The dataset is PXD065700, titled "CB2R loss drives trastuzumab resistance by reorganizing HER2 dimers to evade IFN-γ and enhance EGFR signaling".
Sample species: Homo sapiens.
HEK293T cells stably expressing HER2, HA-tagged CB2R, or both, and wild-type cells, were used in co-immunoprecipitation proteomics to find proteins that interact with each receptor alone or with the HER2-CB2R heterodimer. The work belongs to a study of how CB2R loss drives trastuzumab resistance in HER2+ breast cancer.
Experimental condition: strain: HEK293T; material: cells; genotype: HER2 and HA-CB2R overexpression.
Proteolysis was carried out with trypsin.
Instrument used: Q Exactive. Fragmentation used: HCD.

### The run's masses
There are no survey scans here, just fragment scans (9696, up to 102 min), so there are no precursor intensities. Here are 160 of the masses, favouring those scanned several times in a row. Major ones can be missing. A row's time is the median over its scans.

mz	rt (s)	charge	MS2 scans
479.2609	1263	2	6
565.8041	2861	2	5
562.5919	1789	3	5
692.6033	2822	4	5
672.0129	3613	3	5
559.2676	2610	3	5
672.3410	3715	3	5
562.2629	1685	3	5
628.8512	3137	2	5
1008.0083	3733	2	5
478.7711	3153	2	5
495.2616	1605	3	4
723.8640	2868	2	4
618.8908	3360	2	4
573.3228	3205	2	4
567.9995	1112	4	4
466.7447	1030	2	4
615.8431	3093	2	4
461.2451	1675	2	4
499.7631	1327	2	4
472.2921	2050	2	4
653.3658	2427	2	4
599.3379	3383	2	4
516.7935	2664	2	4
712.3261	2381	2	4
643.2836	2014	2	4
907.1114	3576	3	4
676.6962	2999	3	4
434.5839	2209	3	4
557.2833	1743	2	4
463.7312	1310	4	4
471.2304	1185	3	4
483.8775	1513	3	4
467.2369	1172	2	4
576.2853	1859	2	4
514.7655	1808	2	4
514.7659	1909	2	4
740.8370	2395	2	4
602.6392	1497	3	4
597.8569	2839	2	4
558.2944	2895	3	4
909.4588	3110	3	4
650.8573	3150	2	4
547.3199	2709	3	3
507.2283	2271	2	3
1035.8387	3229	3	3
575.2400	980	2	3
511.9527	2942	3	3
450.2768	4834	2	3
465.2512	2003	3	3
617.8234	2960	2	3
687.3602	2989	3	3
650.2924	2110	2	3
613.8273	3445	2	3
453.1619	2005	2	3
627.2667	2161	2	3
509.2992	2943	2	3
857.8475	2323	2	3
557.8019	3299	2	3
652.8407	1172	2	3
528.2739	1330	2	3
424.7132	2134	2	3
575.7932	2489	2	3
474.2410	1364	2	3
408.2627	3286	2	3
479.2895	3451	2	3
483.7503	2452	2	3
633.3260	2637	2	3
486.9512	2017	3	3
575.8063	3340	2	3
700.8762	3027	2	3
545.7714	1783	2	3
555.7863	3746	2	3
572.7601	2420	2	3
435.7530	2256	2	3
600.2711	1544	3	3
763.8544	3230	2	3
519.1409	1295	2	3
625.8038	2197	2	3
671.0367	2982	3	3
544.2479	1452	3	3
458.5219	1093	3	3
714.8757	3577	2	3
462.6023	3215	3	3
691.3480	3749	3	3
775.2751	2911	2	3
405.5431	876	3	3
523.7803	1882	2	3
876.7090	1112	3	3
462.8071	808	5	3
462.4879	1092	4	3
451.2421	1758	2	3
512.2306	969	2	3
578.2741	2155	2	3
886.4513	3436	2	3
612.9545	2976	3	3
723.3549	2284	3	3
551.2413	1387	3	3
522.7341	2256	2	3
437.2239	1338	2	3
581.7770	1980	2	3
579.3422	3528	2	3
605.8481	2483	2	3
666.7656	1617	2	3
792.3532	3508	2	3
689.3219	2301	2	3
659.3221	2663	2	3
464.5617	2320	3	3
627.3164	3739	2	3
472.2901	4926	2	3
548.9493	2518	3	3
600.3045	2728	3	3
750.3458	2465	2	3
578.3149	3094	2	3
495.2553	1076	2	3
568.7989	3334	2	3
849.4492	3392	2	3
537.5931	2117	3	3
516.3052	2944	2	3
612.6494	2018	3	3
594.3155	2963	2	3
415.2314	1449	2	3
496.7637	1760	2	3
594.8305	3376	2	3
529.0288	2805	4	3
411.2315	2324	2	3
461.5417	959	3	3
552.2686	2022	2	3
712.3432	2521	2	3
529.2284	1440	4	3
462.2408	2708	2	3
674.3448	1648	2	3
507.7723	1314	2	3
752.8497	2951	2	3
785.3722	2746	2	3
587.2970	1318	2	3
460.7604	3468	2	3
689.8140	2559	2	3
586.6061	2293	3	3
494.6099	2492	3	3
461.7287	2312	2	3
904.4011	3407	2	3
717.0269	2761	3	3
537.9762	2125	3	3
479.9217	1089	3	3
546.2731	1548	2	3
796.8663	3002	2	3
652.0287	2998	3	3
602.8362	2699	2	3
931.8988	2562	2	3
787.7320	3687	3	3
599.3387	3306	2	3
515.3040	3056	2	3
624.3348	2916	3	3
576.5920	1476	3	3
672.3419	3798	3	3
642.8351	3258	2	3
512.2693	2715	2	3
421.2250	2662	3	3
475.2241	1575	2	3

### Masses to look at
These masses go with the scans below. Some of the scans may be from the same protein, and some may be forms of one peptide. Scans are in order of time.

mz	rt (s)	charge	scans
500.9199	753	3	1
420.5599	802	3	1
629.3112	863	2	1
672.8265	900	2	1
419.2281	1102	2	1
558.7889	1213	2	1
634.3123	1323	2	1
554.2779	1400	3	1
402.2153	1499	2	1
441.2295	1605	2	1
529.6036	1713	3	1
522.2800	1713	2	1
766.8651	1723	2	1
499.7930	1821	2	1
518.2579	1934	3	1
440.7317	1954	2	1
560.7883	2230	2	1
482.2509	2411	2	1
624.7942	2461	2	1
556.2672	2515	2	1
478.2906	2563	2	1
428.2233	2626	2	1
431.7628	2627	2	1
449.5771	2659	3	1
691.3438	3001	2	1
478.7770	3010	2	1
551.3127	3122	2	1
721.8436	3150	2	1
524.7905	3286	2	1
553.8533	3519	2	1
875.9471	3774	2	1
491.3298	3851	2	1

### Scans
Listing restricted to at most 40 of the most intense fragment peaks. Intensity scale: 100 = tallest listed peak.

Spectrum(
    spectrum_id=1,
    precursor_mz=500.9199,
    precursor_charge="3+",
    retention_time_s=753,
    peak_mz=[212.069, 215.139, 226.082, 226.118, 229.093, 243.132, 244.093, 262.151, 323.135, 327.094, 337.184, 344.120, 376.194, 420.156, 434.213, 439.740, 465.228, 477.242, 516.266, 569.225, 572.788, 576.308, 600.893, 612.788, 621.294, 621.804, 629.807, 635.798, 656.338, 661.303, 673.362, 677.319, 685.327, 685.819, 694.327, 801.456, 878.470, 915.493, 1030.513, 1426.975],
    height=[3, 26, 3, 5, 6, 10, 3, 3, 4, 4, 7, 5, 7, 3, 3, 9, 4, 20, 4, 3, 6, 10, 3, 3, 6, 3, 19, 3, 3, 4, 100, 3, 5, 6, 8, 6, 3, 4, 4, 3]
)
What it could be:
1) LENNDNKPVTNSR: 0.99
From: YTH domain-containing family protein 3 (YTHDF3, Q7Z739) (or a close relative)
What each peak is:
- 215.139: a2
- 226.082: int(EN-18)
- 229.093: int(NN)
- 243.132: b2
- 244.093: int(EN)
- 262.151: y2
- 337.184: y6^2
- 344.120: int(NND)
- 376.194: y3
- 477.242: y4
- 569.225: b5-17
- 572.788: y10^2
- 576.308: y5
- 621.294: y11-17^2
- 629.807: y11^2
- 656.338: y6-17
- 673.362: y6
- 685.327: y12-18^2
- 685.819: y12-17^2
- 694.327: y12^2
- 801.456: y7
- 915.493: y8
- 1030.513: y9

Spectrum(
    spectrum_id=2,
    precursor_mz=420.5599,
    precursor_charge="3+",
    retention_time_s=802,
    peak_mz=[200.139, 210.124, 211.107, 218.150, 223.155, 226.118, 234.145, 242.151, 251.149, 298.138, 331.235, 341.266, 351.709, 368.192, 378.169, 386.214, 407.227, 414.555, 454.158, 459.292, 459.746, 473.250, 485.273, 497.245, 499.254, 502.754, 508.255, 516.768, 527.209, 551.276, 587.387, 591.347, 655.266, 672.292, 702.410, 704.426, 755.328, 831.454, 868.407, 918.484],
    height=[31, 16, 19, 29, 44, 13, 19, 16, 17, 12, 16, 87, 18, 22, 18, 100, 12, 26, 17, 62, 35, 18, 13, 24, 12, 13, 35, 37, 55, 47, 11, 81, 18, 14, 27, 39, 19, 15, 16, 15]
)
What it could be:
1) QVNSEDKGALAK: 0.99
From: Large ribosomal subunit protein eL8 (RPL7A, P62424)
What each peak is:
- 200.139: a2
- 210.124: b2-18
- 211.107: b2-17
- 218.150: y2
- 242.151: int(GAL)
- 331.235: y3
- 351.709: y7^2
- 407.227: y8-18^2
- 414.555: prec-18^3
- 459.292: y5
- 459.746: y9^2
- 508.255: y10-17^2
- 516.768: y10^2
- 587.387: y6
- 655.266: b6-18
- 702.410: y7
- 831.454: y8
- 918.484: y9

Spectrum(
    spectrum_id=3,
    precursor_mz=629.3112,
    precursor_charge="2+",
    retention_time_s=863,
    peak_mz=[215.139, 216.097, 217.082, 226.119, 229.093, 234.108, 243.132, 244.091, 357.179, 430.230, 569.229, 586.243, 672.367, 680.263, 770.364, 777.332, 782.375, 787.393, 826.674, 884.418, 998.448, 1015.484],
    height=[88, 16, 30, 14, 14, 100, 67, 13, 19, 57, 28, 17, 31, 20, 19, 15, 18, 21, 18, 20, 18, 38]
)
Relative to scan 1, this peptide measures about 243.13 Da lighter. The peaks in common include that scan's b2. Shifted by that mass: scan 1's y4 to 234.108 (y2 here), y6 to 430.230 (y4 here), y8 to 672.367 (y6 here), y9 to 787.393 (y7 here).
What it could be:
1) LENNDNKPVTN: 0.99
From: YTH domain-containing family protein 3 (YTHDF3, Q7Z739) (or a close relative)
What each peak is:
- 215.139: a2
- 216.097: y2-18
- 217.082: y2-17
- 229.093: int(NN)
- 234.108: y2
- 243.132: b2
- 244.091: int(EN)
- 357.179: b3
- 430.230: y4
- 569.229: b5-17
- 586.243: b5
- 672.367: y6
- 770.364: y7-17
- 787.393: y7
- 884.418: y8-17
- 998.448: y9-17
- 1015.484: y9

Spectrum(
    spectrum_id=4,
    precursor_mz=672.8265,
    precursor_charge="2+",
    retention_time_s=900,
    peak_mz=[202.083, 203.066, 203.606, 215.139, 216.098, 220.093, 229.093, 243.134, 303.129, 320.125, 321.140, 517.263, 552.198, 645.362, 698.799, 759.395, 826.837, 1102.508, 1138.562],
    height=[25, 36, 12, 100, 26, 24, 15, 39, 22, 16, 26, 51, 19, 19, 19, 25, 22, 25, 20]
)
Relative to scan 3, this peptide measures about 87.03 Da heavier. Recurring here: scan 3's b2. Moved by the same mass: that scan's y2 to 321.140 (y3 here), y4 to 517.263 (y5 here), y6 to 759.395 (y7 here), y9 to 1102.508 (y10 here).
What it could be:
1) LENNDNKPVTNS: 0.99
From: YTH domain-containing family protein 3 (YTHDF3, Q7Z739) (or a close relative)
What each peak is:
- 202.083: y2-18
- 203.066: y2-17
- 215.139: a2
- 216.098: int(TN)
- 220.093: y2
- 229.093: int(NN)
- 243.134: b2
- 303.129: y3-18
- 321.140: y3
- 517.263: y5
- 645.362: y6
- 759.395: y7
- 1102.508: y10

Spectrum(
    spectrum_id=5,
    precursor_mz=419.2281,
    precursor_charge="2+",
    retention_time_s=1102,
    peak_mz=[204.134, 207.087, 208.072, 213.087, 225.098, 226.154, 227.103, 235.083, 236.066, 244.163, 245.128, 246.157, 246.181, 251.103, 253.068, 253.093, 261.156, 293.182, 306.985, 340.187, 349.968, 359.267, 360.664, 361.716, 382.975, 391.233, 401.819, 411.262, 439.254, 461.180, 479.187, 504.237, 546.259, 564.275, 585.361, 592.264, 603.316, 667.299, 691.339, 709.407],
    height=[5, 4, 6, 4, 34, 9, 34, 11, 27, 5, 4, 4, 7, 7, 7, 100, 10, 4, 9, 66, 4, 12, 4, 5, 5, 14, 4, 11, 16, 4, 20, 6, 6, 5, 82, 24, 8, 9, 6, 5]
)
What it could be:
1) DHPELVK: 0.95
From: T-complex protein 1 subunit beta (CCT2, P78371)
What each peak is:
- 225.098: a2
- 227.103: int(PE)
- 235.083: b2-18
- 246.181: y2
- 253.093: b2
- 293.182: y5^2
- 340.187: int(PEL)
- 359.267: y3
- 361.716: y6^2
- 439.254: int(PELV)
- 461.180: b4-18
- 479.187: b4
- 564.275: a5
- 585.361: y5
- 592.264: b5
- 691.339: b6

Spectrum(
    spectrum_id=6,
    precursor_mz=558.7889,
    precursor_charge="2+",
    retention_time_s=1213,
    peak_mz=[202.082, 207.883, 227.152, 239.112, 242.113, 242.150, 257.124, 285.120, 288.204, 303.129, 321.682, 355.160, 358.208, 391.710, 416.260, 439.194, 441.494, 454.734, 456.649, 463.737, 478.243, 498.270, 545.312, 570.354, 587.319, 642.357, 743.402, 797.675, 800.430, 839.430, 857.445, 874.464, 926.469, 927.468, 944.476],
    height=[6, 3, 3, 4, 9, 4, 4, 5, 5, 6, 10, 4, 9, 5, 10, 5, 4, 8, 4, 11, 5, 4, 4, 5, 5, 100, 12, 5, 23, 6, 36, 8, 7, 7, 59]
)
What it could be:
1) ATSGGTPEQIR: 0.99
From: Importin subunit alpha-7 (KPNA6, O60684) (or a close relative)
What each peak is:
- 202.082: int(SGG)
- 242.113: b3-18
- 242.150: int(QI)
- 288.204: y2
- 303.129: int(TSGG)
- 321.682: y5^2
- 355.160: int(PEQ)
- 391.710: y7-18^2
- 416.260: y3
- 463.737: y9-18^2
- 545.312: y4
- 642.357: y5
- 743.402: y6
- 800.430: y7
- 839.430: y8-18
- 857.445: y8
- 926.469: y9-18
- 927.468: y9-17
- 944.476: y9

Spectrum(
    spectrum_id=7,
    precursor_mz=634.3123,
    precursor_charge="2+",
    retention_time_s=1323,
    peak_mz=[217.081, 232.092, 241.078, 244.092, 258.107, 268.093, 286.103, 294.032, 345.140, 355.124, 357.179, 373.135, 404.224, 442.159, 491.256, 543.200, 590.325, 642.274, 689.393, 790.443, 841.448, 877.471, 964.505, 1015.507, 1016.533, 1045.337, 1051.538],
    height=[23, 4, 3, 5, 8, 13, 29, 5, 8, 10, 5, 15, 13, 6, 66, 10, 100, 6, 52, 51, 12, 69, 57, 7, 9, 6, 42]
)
What it could be:
1) DTSSSTVVSTQR: 0.99
From: Cytotoxic granule associated RNA binding protein TIA1 (TIA1, P31483)
What each peak is:
- 217.081: b2
- 286.103: b3-18
- 373.135: b4-18
- 404.224: y3
- 491.256: y4
- 590.325: y5
- 689.393: y6
- 790.443: y7
- 877.471: y8
- 964.505: y9
- 1051.538: y10

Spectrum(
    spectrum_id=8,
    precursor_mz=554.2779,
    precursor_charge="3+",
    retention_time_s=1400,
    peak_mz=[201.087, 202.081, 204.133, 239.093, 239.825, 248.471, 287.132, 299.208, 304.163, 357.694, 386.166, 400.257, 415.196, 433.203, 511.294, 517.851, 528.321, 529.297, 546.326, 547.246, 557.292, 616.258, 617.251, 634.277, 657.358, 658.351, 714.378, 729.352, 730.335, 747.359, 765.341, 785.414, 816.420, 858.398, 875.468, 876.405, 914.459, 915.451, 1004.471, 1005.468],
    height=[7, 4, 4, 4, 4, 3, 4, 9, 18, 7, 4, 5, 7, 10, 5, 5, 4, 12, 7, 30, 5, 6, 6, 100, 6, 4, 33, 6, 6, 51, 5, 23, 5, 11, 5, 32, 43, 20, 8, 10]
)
What it could be:
1) KAVTEQGAELSNEER: 0.99
From: 14-3-3 protein theta (YWHAQ, P27348)
What each peak is:
- 201.087: int(AE)
- 202.081: int(SN)
- 287.132: y2-17
- 299.208: b3
- 304.163: y2
- 357.694: b7^2
- 386.166: int(EQGA)
- 400.257: b4
- 415.196: y3-18
- 433.203: y3
- 511.294: b5-18
- 529.297: b5
- 547.246: y4
- 617.251: y5-17
- 634.277: y5
- 657.358: b6
- 714.378: b7
- 729.352: y6-18
- 730.335: y6-17
- 747.359: y6
- 785.414: b8
- 858.398: y7-18
- 876.405: y7
- 914.459: b9
- 1004.471: y9
- 1005.468: y9 iso1

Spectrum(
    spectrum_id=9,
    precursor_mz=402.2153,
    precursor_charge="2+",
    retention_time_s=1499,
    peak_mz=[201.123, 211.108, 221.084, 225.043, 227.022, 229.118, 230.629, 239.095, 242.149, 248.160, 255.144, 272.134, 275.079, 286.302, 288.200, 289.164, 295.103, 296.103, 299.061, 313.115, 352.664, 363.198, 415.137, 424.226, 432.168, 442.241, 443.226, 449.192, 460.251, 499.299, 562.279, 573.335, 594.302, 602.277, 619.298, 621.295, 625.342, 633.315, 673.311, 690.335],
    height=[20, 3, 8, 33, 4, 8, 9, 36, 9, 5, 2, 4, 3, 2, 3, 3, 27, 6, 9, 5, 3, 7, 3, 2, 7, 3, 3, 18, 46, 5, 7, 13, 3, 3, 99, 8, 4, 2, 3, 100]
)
What it could be:
1) IAGLC[+57.0215]NR: 0.99
From: Sodium/potassium-transporting ATPase subunit alpha-1 (ATP1A1, P05023) (or a close relative)
What each peak is:
- 242.149: b3
- 272.134: y2-17
- 275.079: int(C[+57.0215]N)
- 289.164: y2
- 432.168: y3-17
- 449.192: y3
- 562.279: y4
- 602.277: y5-17
- 619.298: y5
- 673.311: y6-17
- 690.335: y6

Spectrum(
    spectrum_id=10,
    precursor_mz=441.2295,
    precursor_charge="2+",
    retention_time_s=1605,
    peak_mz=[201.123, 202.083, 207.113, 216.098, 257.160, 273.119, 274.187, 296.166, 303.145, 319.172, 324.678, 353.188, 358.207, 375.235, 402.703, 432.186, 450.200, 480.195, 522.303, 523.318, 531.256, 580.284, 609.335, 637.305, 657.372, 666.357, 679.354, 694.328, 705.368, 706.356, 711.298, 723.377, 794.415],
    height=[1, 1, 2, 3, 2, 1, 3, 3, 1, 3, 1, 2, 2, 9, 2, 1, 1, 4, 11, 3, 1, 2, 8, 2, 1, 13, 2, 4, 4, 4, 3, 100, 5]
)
What it could be:
1) SQGSVTFR: 0.95
From: Zinc finger protein 140 (ZNF140, P52738)
What each peak is:
- 216.098: b2
- 273.119: b3
- 296.166: y5-18^2
- 324.678: y6-18^2
- 522.303: y4
- 609.335: y5
- 666.357: y6
- 794.415: y7
Further peaks fit a co-eluting peptide: HGGGGGGFGGGGFGSR, charge 3, m/z 440.87; its peaks: y3 319.172, b7 480.195, y6 580.284, y7 637.305, y8 694.328

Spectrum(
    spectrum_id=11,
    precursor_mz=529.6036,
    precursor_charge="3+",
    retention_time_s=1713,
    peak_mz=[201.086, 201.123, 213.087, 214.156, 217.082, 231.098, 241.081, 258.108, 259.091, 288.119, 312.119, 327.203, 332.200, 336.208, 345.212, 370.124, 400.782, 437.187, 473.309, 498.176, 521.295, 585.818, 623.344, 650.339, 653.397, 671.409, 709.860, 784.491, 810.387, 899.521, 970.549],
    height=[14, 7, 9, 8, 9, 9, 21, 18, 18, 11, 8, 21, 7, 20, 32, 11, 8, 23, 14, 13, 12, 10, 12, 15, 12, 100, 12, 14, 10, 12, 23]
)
What it could be:
1) SAEEEAADLPTKPTK: 0.99
From: PEST proteolytic signal-containing nuclear protein (PCNP, Q8WW12)
What each peak is:
- 201.086: int(AE)
- 231.098: int(EE-28)
- 241.081: int(EE-18)
- 258.108: int(AAD)
- 259.091: int(EE)
- 288.119: b3
- 327.203: y3-18
- 336.208: y6^2
- 345.212: y3
- 473.309: y4
- 521.295: y10^2
- 585.818: y11^2
- 650.339: y12^2
- 653.397: y6-18
- 671.409: y6
- 784.491: y7
- 899.521: y8
- 970.549: y9

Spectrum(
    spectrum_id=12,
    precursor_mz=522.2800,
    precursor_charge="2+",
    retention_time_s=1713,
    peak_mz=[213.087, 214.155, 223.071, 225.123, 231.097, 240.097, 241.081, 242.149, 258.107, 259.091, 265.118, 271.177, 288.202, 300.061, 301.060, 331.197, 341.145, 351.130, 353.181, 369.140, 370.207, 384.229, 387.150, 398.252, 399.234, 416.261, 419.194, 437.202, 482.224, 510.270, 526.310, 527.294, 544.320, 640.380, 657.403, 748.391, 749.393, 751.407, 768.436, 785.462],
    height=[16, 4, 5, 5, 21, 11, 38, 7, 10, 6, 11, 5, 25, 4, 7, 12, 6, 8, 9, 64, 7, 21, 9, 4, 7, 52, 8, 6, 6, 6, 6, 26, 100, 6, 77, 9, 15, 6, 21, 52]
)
What it could be:
1) EEQLQQIR: 0.99
From: Keratin, type I cytoskeletal 10 (KRT10, P13645) (or a close relative), a common contaminant
What each peak is:
- 214.155: int(QL-28)
- 231.097: a2
- 240.097: int(EQ-18)
- 241.081: b2-18
- 242.149: int(QL)
- 258.107: int(EQ)
- 259.091: b2
- 271.177: y2-17
- 288.202: y2
- 369.140: b3-18
- 370.207: int(QLQ)
- 387.150: b3
- 398.252: y3-18
- 399.234: y3-17
- 416.261: y3
- 482.224: b4-18
- 526.310: y4-18
- 527.294: y4-17
- 544.320: y4
- 640.380: y5-17
- 657.403: y5
- 768.436: y6-17
- 785.462: y6

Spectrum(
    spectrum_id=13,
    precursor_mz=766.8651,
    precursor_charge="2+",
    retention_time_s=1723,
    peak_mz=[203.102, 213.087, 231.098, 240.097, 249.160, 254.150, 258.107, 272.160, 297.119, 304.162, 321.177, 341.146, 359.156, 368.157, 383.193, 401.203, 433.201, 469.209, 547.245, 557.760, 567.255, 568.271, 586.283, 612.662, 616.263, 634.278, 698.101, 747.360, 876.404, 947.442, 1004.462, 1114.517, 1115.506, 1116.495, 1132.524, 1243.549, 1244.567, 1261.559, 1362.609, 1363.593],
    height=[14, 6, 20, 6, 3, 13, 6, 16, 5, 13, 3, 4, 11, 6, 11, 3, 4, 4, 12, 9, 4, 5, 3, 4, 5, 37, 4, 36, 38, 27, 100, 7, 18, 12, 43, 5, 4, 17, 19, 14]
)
Against scan 8, the neutral mass is about 128.10 Da lighter. Recurring here: scan 8's y2, y3, y4, y5, y6, y7 and y9. Moved by the same mass: scan 8's b4 to 272.160 (b3 here), b5 to 401.203 (b4 here), b7 to 586.283 (b6 here).
What it could be:
1) AVTEQGAELSNEER: 0.99
From: 14-3-3 protein theta (YWHAQ, P27348)
What each peak is:
- 203.102: int(TE-28)
- 213.087: int(TE-18)
- 231.098: int(TE)
- 240.097: int(EQ-18)
- 254.150: b3-18
- 258.107: int(EQ)
- 272.160: b3
- 304.162: y2
- 341.146: int(TEQ-18)
- 359.156: int(TEQ)
- 383.193: b4-18
- 401.203: b4
- 433.201: y3
- 547.245: y4
- 557.760: y10-18^2
- 568.271: b6-18
- 586.283: b6
- 616.263: y5-18
- 634.278: y5
- 747.360: y6
- 876.404: y7
- 947.442: y8
- 1004.462: y9
- 1114.517: y10-18
- 1132.524: y10
- 1243.549: y11-18
- 1261.559: y11
- 1362.609: y12

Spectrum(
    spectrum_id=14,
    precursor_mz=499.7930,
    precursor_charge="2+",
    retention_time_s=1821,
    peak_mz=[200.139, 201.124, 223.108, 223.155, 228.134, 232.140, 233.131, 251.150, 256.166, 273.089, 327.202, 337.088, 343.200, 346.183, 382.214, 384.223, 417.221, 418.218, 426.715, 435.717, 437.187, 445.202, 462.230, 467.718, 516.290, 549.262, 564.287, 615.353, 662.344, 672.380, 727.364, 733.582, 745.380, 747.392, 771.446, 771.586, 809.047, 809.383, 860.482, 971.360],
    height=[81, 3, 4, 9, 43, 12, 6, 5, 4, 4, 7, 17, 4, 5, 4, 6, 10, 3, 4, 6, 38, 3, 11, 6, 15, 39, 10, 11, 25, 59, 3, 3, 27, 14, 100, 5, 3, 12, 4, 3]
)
What it could be:
1) [+57.0215]-AVVGVVAGGGR: 0.70
From: Large ribosomal subunit protein uL2 (RPL8, P62917), if the peptide is right
What each peak is:
- 200.139: a2
- 228.134: b2
- 232.140: y2
- 256.166: int(VVG)
- 327.202: b3
- 346.183: y4
- 384.223: b4
- 417.221: y5
- 516.290: y6
- 615.353: y7
- 672.380: y8
- 771.446: y9

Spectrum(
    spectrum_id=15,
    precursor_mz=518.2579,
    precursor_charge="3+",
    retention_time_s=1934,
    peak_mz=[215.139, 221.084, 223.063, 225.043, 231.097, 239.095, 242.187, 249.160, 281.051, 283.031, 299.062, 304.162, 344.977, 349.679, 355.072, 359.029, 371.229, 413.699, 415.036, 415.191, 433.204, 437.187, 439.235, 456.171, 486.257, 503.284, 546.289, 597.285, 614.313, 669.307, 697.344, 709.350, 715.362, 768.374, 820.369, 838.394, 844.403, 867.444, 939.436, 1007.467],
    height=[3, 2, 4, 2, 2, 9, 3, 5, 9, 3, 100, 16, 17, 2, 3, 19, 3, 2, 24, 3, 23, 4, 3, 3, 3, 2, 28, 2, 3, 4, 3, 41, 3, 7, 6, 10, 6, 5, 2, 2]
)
What it could be:
1) LKEDQTEYLEER: 0.99
From: Heat shock protein HSP 90-beta (HSP90AB1, P08238) (or a close relative)
What each peak is:
- 231.097: int(TE)
- 242.187: b2
- 304.162: y2
- 371.229: b3
- 413.699: b7-18^2
- 415.191: y3-18
- 433.204: y3
- 486.257: b4
- 546.289: y4
- 597.285: b5-17
- 614.313: b5
- 697.344: b6-18
- 709.350: y5
- 715.362: b6
- 838.394: y6
- 844.403: b7
- 939.436: y7
- 1007.467: b8

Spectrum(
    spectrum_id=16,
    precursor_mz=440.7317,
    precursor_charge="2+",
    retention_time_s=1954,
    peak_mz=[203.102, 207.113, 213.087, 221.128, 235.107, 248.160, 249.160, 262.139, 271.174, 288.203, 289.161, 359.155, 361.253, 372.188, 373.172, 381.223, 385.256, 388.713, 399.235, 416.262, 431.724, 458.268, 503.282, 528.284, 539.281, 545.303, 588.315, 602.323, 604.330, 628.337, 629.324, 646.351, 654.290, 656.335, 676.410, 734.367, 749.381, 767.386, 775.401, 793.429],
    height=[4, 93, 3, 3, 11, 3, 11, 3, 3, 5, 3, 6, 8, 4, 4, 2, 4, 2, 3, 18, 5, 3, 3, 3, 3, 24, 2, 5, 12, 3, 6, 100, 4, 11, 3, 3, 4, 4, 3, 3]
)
What it could be:
1) SFTEQLR: 0.99
From: Protein argonaute-2 (AGO2, Q9UKV8)
What each peak is:
- 207.113: a2
- 235.107: b2
- 271.174: y2-17
- 288.203: y2
- 359.155: int(TEQ)
- 399.235: y3-17
- 416.262: y3
- 431.724: prec-18^2
- 545.303: y4
- 628.337: y5-18
- 629.324: y5-17
- 646.351: y5
- 775.401: y6-18

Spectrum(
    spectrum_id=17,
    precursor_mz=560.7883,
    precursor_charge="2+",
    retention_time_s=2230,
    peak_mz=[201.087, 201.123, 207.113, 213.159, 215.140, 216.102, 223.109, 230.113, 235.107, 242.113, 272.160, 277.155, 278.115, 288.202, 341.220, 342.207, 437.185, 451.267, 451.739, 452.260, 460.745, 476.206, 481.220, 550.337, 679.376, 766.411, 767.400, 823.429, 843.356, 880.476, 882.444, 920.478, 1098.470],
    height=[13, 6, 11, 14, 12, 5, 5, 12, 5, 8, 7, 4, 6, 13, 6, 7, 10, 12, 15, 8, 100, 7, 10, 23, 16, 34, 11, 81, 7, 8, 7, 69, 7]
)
What it could be:
1) AEPGSEVYLR: 0.99
From: Glycogen debranching enzyme (AGL, P35573)
What each peak is:
- 201.087: b2
- 242.113: int(PGS)
- 277.155: int(YL)
- 288.202: y2
- 451.267: y3
- 451.739: y8-18^2
- 460.745: y8^2
- 550.337: y4
- 679.376: y5
- 766.411: y6
- 823.429: y7
- 920.478: y8

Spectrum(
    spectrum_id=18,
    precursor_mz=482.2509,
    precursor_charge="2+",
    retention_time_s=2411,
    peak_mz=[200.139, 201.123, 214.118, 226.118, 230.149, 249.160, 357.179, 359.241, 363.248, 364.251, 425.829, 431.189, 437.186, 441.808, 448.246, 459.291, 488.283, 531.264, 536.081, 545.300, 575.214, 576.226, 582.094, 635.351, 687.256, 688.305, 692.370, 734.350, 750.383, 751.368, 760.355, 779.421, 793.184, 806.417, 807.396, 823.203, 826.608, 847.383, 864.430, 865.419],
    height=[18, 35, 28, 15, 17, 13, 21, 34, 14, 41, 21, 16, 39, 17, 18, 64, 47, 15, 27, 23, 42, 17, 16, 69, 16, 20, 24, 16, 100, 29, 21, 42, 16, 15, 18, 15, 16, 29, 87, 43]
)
What it could be:
1) VNDFELAR: 0.99
From: Peptidyl-prolyl cis-trans isomerase FKBP4 (FKBP4, Q02790)
What each peak is:
- 214.118: b2
- 359.241: y3
- 488.283: y4
- 635.351: y5
- 750.383: y6
- 864.430: y7

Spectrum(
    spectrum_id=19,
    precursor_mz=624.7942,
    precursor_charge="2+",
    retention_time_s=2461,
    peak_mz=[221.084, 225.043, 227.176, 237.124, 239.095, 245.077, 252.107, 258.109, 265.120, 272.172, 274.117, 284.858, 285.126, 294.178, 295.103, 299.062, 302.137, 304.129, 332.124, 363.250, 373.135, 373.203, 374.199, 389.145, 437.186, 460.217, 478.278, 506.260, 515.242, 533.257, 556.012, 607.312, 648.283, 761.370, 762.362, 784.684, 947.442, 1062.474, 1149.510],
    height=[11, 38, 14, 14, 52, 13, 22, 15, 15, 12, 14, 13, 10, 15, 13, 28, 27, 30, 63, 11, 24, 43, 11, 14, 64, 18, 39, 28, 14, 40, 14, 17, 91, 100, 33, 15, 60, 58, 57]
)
What it could be: no reliable match

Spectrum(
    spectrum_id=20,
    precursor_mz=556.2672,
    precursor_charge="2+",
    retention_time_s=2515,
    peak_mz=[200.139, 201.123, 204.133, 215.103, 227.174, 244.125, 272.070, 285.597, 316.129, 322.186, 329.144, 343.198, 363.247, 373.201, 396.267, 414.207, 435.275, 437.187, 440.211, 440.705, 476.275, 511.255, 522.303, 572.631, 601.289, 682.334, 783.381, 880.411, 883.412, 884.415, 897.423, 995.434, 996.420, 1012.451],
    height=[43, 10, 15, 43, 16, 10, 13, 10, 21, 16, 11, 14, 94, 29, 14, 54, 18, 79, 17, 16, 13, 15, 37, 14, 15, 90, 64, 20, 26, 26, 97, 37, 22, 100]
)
What it could be:
1) VDNTC[+57.0215]SLFR: 0.99
From: GMP synthase [glutamine-hydrolyzing] (GMPS, P49915)
What each peak is:
- 201.123: int(SL)
- 215.103: b2
- 322.186: y2
- 329.144: b3
- 435.275: y3
- 440.211: y7-18^2
- 440.705: y7-17^2
- 522.303: y4
- 682.334: y5
- 783.381: y6
- 897.423: y7
- 1012.451: y8

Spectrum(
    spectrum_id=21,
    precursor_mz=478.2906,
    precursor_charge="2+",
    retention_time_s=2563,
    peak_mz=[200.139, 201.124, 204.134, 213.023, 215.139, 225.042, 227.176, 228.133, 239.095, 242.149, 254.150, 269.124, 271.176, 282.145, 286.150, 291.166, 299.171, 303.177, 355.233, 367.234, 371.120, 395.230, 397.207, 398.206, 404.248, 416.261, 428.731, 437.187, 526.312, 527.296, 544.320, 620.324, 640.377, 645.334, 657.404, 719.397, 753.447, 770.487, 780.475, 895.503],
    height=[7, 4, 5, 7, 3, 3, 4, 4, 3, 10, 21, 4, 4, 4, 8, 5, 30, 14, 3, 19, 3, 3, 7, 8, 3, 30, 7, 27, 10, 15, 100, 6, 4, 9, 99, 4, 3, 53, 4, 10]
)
What it could be:
1) ANLLQIQR: 0.99
From: RNA transcription, translation and transport factor protein (RTRAF, Q9Y224)
What each peak is:
- 200.139: int(NL-28)
- 227.176: int(LL)
- 228.133: int(NL)
- 242.149: int(LQ)
- 271.176: a3
- 282.145: b3-17
- 286.150: y2-17
- 299.171: b3
- 303.177: y2
- 355.233: int(LLQ)
- 395.230: b4-17
- 416.261: y3
- 526.312: y4-18
- 527.296: y4-17
- 544.320: y4
- 640.377: y5-17
- 657.404: y5
- 770.487: y6

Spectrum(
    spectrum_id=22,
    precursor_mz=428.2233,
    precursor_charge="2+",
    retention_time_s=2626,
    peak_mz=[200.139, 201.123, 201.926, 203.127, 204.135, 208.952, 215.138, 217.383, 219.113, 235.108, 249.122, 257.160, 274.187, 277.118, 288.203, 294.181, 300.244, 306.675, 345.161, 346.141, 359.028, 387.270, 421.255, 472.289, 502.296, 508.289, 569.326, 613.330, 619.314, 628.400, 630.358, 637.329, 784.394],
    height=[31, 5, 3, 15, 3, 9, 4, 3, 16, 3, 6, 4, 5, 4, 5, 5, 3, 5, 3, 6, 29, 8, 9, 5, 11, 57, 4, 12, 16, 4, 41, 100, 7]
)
What it could be:
1) AFESFVR: 0.99
From: Cullin-associated NEDD8-dissociated protein 1 (CAND1, Q86VP6)
What each peak is:
- 219.113: b2
- 235.108: int(SF)
- 249.122: int(FE-28)
- 257.160: y2-17
- 274.187: y2
- 277.118: int(FE)
- 421.255: y3
- 508.289: y4
- 619.314: y5-18
- 637.329: y5
- 784.394: y6

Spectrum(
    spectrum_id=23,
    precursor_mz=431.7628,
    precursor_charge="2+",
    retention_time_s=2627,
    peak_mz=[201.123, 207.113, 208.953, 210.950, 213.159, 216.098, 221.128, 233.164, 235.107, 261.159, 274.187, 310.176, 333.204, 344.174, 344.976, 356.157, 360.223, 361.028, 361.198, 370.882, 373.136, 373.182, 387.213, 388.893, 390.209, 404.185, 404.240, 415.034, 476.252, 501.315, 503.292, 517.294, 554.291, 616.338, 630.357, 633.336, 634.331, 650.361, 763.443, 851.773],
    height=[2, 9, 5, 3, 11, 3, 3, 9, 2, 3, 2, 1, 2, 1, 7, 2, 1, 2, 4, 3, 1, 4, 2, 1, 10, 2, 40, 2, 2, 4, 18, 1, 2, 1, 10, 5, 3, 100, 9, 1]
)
What it could be:
1) VIFINTR: 0.50
2) VIFLNTR: 0.50
Leucine and isoleucine cannot be told apart here.
From: Eukaryotic initiation factor 4A-I (EIF4A1, P60842) (or a close relative)
What each peak is (first sequence):
- 213.159: b2
- 216.098: int(NT)
- 233.164: int(IF-28)
- 261.159: int(IF)
- 360.223: b3
- 373.182: y3-17
- 390.209: y3
- 476.252: int(FINT)
- 503.292: y4
- 633.336: y5-17
- 650.361: y5
- 763.443: y6

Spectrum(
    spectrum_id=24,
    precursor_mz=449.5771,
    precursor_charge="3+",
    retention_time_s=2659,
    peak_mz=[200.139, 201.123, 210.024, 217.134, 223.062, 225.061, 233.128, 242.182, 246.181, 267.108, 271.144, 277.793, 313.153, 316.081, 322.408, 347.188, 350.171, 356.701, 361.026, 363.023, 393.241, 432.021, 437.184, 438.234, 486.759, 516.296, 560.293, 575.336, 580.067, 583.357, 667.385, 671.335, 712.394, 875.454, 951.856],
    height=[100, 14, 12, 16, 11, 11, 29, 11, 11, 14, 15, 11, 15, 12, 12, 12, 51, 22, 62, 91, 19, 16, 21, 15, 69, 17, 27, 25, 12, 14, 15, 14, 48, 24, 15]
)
What it could be:
1) NIFPYHEVTVK: 0.99
From: Glycogen debranching enzyme (AGL, P35573)
What each peak is:
- 200.139: a2
- 246.181: y2
- 356.701: y6^2
- 438.234: y7^2
- 486.759: y8^2
- 560.293: y9^2
- 575.336: y5
- 712.394: y6
- 875.454: y7

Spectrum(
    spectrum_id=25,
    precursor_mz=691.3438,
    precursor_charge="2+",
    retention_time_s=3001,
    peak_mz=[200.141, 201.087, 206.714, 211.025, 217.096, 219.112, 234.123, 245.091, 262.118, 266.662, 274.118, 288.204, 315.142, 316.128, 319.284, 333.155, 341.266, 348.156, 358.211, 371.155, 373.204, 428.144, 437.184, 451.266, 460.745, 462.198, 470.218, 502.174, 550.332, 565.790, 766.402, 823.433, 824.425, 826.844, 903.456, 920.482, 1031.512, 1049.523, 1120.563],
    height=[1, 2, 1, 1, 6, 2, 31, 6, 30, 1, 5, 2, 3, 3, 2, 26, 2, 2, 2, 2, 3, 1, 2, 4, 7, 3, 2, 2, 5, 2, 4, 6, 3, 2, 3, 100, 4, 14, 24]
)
Compared with scan 17, the neutral mass is about 261.11 Da heavier. The peaks in common include that scan's y2, y3, y4, y6, y7, y8 and y8^2. Shifted by that mass: scan 17's b2 to 462.198 (b4 here).
What it could be:
1) NFAEPGSEVYLR: 0.99
From: Glycogen debranching enzyme (AGL, P35573)
What each peak is:
- 201.087: int(AE)
- 219.112: int(FA)
- 234.123: a2
- 245.091: b2-17
- 262.118: b2
- 288.204: y2
- 315.142: b3-18
- 316.128: b3-17
- 333.155: b3
- 348.156: int(FAE)
- 371.155: int(EPGS)
- 451.266: y3
- 460.745: y8^2
- 462.198: b4
- 550.332: y4
- 766.402: y6
- 823.433: y7
- 903.456: y8-17
- 920.482: y8
- 1031.512: y9-18
- 1049.523: y9
- 1120.563: y10

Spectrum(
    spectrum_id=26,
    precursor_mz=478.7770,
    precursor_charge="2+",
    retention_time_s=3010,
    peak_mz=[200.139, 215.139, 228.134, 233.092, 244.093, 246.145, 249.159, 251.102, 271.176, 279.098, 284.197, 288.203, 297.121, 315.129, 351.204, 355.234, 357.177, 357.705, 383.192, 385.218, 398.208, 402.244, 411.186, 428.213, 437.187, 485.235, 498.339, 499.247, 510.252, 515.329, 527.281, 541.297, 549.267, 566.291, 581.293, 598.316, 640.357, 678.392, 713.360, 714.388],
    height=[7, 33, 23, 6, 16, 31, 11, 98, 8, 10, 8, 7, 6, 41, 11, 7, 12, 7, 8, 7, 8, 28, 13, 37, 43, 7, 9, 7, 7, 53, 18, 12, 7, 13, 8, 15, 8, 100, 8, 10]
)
What it could be:
1) INEAIVAVQ: 0.99
From: RNA transcription, translation and transport factor protein (RTRAF, Q9Y224)
What each peak is:
- 200.139: a2
- 228.134: b2
- 246.145: y2
- 357.177: b3
- 411.186: b4-17
- 428.213: b4
- 541.297: b5

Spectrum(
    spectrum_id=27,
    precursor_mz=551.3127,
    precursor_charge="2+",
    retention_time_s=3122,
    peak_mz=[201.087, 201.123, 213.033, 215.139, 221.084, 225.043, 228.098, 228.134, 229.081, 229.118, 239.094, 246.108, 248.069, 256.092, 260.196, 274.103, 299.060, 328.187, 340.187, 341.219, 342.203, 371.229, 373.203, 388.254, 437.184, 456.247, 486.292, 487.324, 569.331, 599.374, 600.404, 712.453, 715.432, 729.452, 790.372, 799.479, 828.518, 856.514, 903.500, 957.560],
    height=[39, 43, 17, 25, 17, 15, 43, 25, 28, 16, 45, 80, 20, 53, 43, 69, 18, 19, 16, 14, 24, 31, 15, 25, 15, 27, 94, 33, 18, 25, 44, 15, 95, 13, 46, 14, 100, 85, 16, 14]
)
What it could be:
1) [+57.0215]-SEIDLVQIK: 0.85
From: Annexin A7 (ANXA7, P20073)
What each peak is:
- 201.123: int(ID-28)
- 228.134: int(VQ)
- 229.118: int(ID)
- 246.108: a2
- 256.092: b2-18
- 260.196: y2
- 274.103: b2
- 328.187: int(DLV)
- 341.219: int(LVQ)
- 342.203: int(IDL)
- 371.229: y3-17
- 388.254: y3
- 456.247: int(DLVQ)
- 487.324: y4
- 600.404: y5
- 715.432: y6
- 828.518: y7
- 957.560: y8

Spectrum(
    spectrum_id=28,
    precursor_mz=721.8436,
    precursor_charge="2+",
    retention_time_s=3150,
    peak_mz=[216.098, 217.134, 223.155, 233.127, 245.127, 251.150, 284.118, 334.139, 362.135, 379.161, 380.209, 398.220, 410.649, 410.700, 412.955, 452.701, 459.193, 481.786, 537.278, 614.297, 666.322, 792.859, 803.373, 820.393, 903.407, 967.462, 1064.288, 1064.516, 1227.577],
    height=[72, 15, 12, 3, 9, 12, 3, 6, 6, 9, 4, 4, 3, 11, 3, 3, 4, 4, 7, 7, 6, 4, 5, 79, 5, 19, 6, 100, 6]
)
What it could be:
1) TNYPFPGETFNR: 0.99
From: Glycogen debranching enzyme (AGL, P35573)
What each peak is:
- 216.098: b2
- 217.134: int(PF-28)
- 245.127: int(PF)
- 362.135: b3-17
- 379.161: b3
- 410.700: y7^2
- 537.278: y4
- 614.297: y10^2
- 666.322: y5
- 803.373: y7-17
- 820.393: y7
- 967.462: y8
- 1064.516: y9
- 1227.577: y10

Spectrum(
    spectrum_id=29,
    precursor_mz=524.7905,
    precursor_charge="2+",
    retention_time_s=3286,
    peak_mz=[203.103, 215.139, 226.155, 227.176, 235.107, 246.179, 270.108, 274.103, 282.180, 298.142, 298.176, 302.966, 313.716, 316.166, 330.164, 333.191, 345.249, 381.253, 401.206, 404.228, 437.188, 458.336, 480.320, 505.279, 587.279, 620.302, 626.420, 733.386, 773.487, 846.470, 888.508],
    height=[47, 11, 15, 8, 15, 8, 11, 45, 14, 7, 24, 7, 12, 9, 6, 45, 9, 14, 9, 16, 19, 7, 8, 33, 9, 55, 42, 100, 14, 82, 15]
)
What it could be:
1) TTLLDTAWK: 0.99
From: Glycogen debranching enzyme (AGL, P35573)
What each peak is:
- 203.103: b2
- 215.139: int(TL)
- 227.176: int(LL)
- 298.176: b3-18
- 316.166: y2-17
- 330.164: int(LDT)
- 333.191: y2
- 404.228: y3
- 505.279: y4
- 620.302: y5
- 733.386: y6
- 846.470: y7

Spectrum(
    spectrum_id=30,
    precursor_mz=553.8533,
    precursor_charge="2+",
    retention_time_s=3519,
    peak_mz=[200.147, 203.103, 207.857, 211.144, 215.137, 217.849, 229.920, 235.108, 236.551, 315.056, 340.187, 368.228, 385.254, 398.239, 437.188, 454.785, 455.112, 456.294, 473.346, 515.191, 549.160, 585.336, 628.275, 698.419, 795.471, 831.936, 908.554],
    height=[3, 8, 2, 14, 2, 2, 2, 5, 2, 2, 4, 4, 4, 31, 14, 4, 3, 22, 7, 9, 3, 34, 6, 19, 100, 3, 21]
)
What it could be:
1) VVLPIEAPIR: 0.99
From: Cytochrome c oxidase subunit 2 (MT-CO2, P00403)
What each peak is:
- 211.144: int(LP)
- 340.187: int(PIE)
- 368.228: y3-17
- 385.254: y3
- 398.239: y7^2
- 454.785: y8^2
- 456.294: y4
- 585.336: y5
- 698.419: y6
- 795.471: y7
- 908.554: y8

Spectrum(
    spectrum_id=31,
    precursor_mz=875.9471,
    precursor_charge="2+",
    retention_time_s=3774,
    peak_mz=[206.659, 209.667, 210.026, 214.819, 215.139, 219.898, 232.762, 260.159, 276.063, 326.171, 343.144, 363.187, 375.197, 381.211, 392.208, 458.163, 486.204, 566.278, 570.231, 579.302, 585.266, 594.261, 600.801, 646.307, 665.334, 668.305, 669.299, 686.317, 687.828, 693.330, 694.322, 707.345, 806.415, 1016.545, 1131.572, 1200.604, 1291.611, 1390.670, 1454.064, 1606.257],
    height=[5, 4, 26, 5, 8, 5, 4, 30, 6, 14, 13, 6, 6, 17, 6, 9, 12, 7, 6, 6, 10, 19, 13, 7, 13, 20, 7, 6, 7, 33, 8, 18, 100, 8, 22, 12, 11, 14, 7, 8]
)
What it could be:
1) VGADNHVLPLDC[+57.0215]VTLQ: 0.99
From: Glycogen debranching enzyme (AGL, P35573)
What each peak is:
- 215.139: int(TL)
- 260.159: y2
- 276.063: int(DC[+57.0215])
- 326.171: int(PLD)
- 486.204: int(PLDC[+57.0215])
- 585.266: int(PLDC[+57.0215]V)
- 594.261: b6
- 646.307: b12^2
- 665.334: a7
- 686.317: int(PLDC[+57.0215]VT)
- 693.330: b7
- 806.415: b8
- 1016.545: b10
- 1131.572: b11
- 1291.611: b12
- 1390.670: b13

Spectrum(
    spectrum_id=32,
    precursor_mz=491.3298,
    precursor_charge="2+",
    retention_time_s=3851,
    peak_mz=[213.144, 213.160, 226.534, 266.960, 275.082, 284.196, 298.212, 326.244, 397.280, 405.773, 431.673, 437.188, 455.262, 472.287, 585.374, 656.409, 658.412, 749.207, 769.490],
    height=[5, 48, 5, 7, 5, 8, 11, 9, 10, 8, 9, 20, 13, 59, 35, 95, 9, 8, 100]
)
What it could be:
1) VLIALPSLR: 0.99
From: Cytochrome c oxidase subunit 2 (MT-CO2, P00403)
What each peak is:
- 213.160: b2
- 298.212: int(LIA)
- 326.244: b3
- 397.280: b4
- 455.262: y4-17
- 472.287: y4
- 585.374: y5
- 656.409: y6
- 769.490: y7

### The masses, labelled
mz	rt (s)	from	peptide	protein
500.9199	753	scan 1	LENNDNKPVTNSR	YTHDF3 (or a close relative)
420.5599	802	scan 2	QVNSEDKGALAK	RPL7A
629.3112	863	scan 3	LENNDNKPVTN	YTHDF3 (or a close relative)
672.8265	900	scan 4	LENNDNKPVTNS	YTHDF3 (or a close relative)
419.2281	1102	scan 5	DHPELVK	CCT2
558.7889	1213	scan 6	ATSGGTPEQIR	KPNA6 (or a close relative)
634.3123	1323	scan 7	DTSSSTVVSTQR	TIA1
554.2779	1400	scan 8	KAVTEQGAELSNEER	YWHAQ
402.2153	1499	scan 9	IAGLC[+57.0215]NR	ATP1A1 (or a close relative)
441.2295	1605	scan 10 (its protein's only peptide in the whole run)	SQGSVTFR	ZNF140 (rests on one peptide)
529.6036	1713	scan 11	SAEEEAADLPTKPTK	PCNP
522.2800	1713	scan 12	EEQLQQIR	KRT10 (or a close relative), a contaminant
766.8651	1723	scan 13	AVTEQGAELSNEER	YWHAQ
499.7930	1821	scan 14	[+57.0215]-AVVGVVAGGGR (uncertain)	RPL8, if the peptide is right
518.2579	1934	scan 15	LKEDQTEYLEER	HSP90AB1 (or a close relative)
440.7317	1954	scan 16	SFTEQLR	AGO2
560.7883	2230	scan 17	AEPGSEVYLR	AGL
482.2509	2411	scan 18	VNDFELAR	FKBP4
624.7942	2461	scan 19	unlabelled	-
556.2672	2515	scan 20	VDNTC[+57.0215]SLFR	GMPS
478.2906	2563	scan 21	ANLLQIQR	RTRAF
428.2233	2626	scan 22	AFESFVR	CAND1
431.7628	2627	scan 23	VIFINTR (I or L uncertain)	EIF4A1 (or a close relative)
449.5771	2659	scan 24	NIFPYHEVTVK	AGL
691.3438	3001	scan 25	NFAEPGSEVYLR	AGL
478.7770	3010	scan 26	INEAIVAVQ	RTRAF
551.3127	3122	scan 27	[+57.0215]-SEIDLVQIK	ANXA7
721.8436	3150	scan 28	TNYPFPGETFNR	AGL
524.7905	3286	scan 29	TTLLDTAWK	AGL
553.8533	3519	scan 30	VVLPIEAPIR	MT-CO2
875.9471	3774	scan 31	VGADNHVLPLDC[+57.0215]VTLQ	AGL
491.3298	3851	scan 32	VLIALPSLR	MT-CO2

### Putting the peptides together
- Scans 1, 3 and 4: 3 peptides of YTH domain-containing family protein 3 (YTHDF3, Q7Z739). These scans cover residues 521-533 of its 585 residues. Each could also come from a close relative.
- Scans 8 and 13: 2 peptides of 14-3-3 protein theta (YWHAQ, P27348). These scans cover residues 27-41 of its 245 residues.
- Scans 17, 24, 25, 28, 29 and 31: 6 peptides of Glycogen debranching enzyme (AGL, P35573). These scans cover residues 48-59, 115-130, 470-481, 1016-1024 and 1304-1314 of its 1532 residues.
- Scans 21 and 26: 2 peptides of RNA transcription, translation and transport factor protein (RTRAF, Q9Y224). These scans cover residues 138-145 and 219-227 of its 244 residues.
- Scans 30 and 32: 2 peptides of Cytochrome c oxidase subunit 2 (MT-CO2, P00403). These scans cover residues 74-82 and 142-151 of its 227 residues.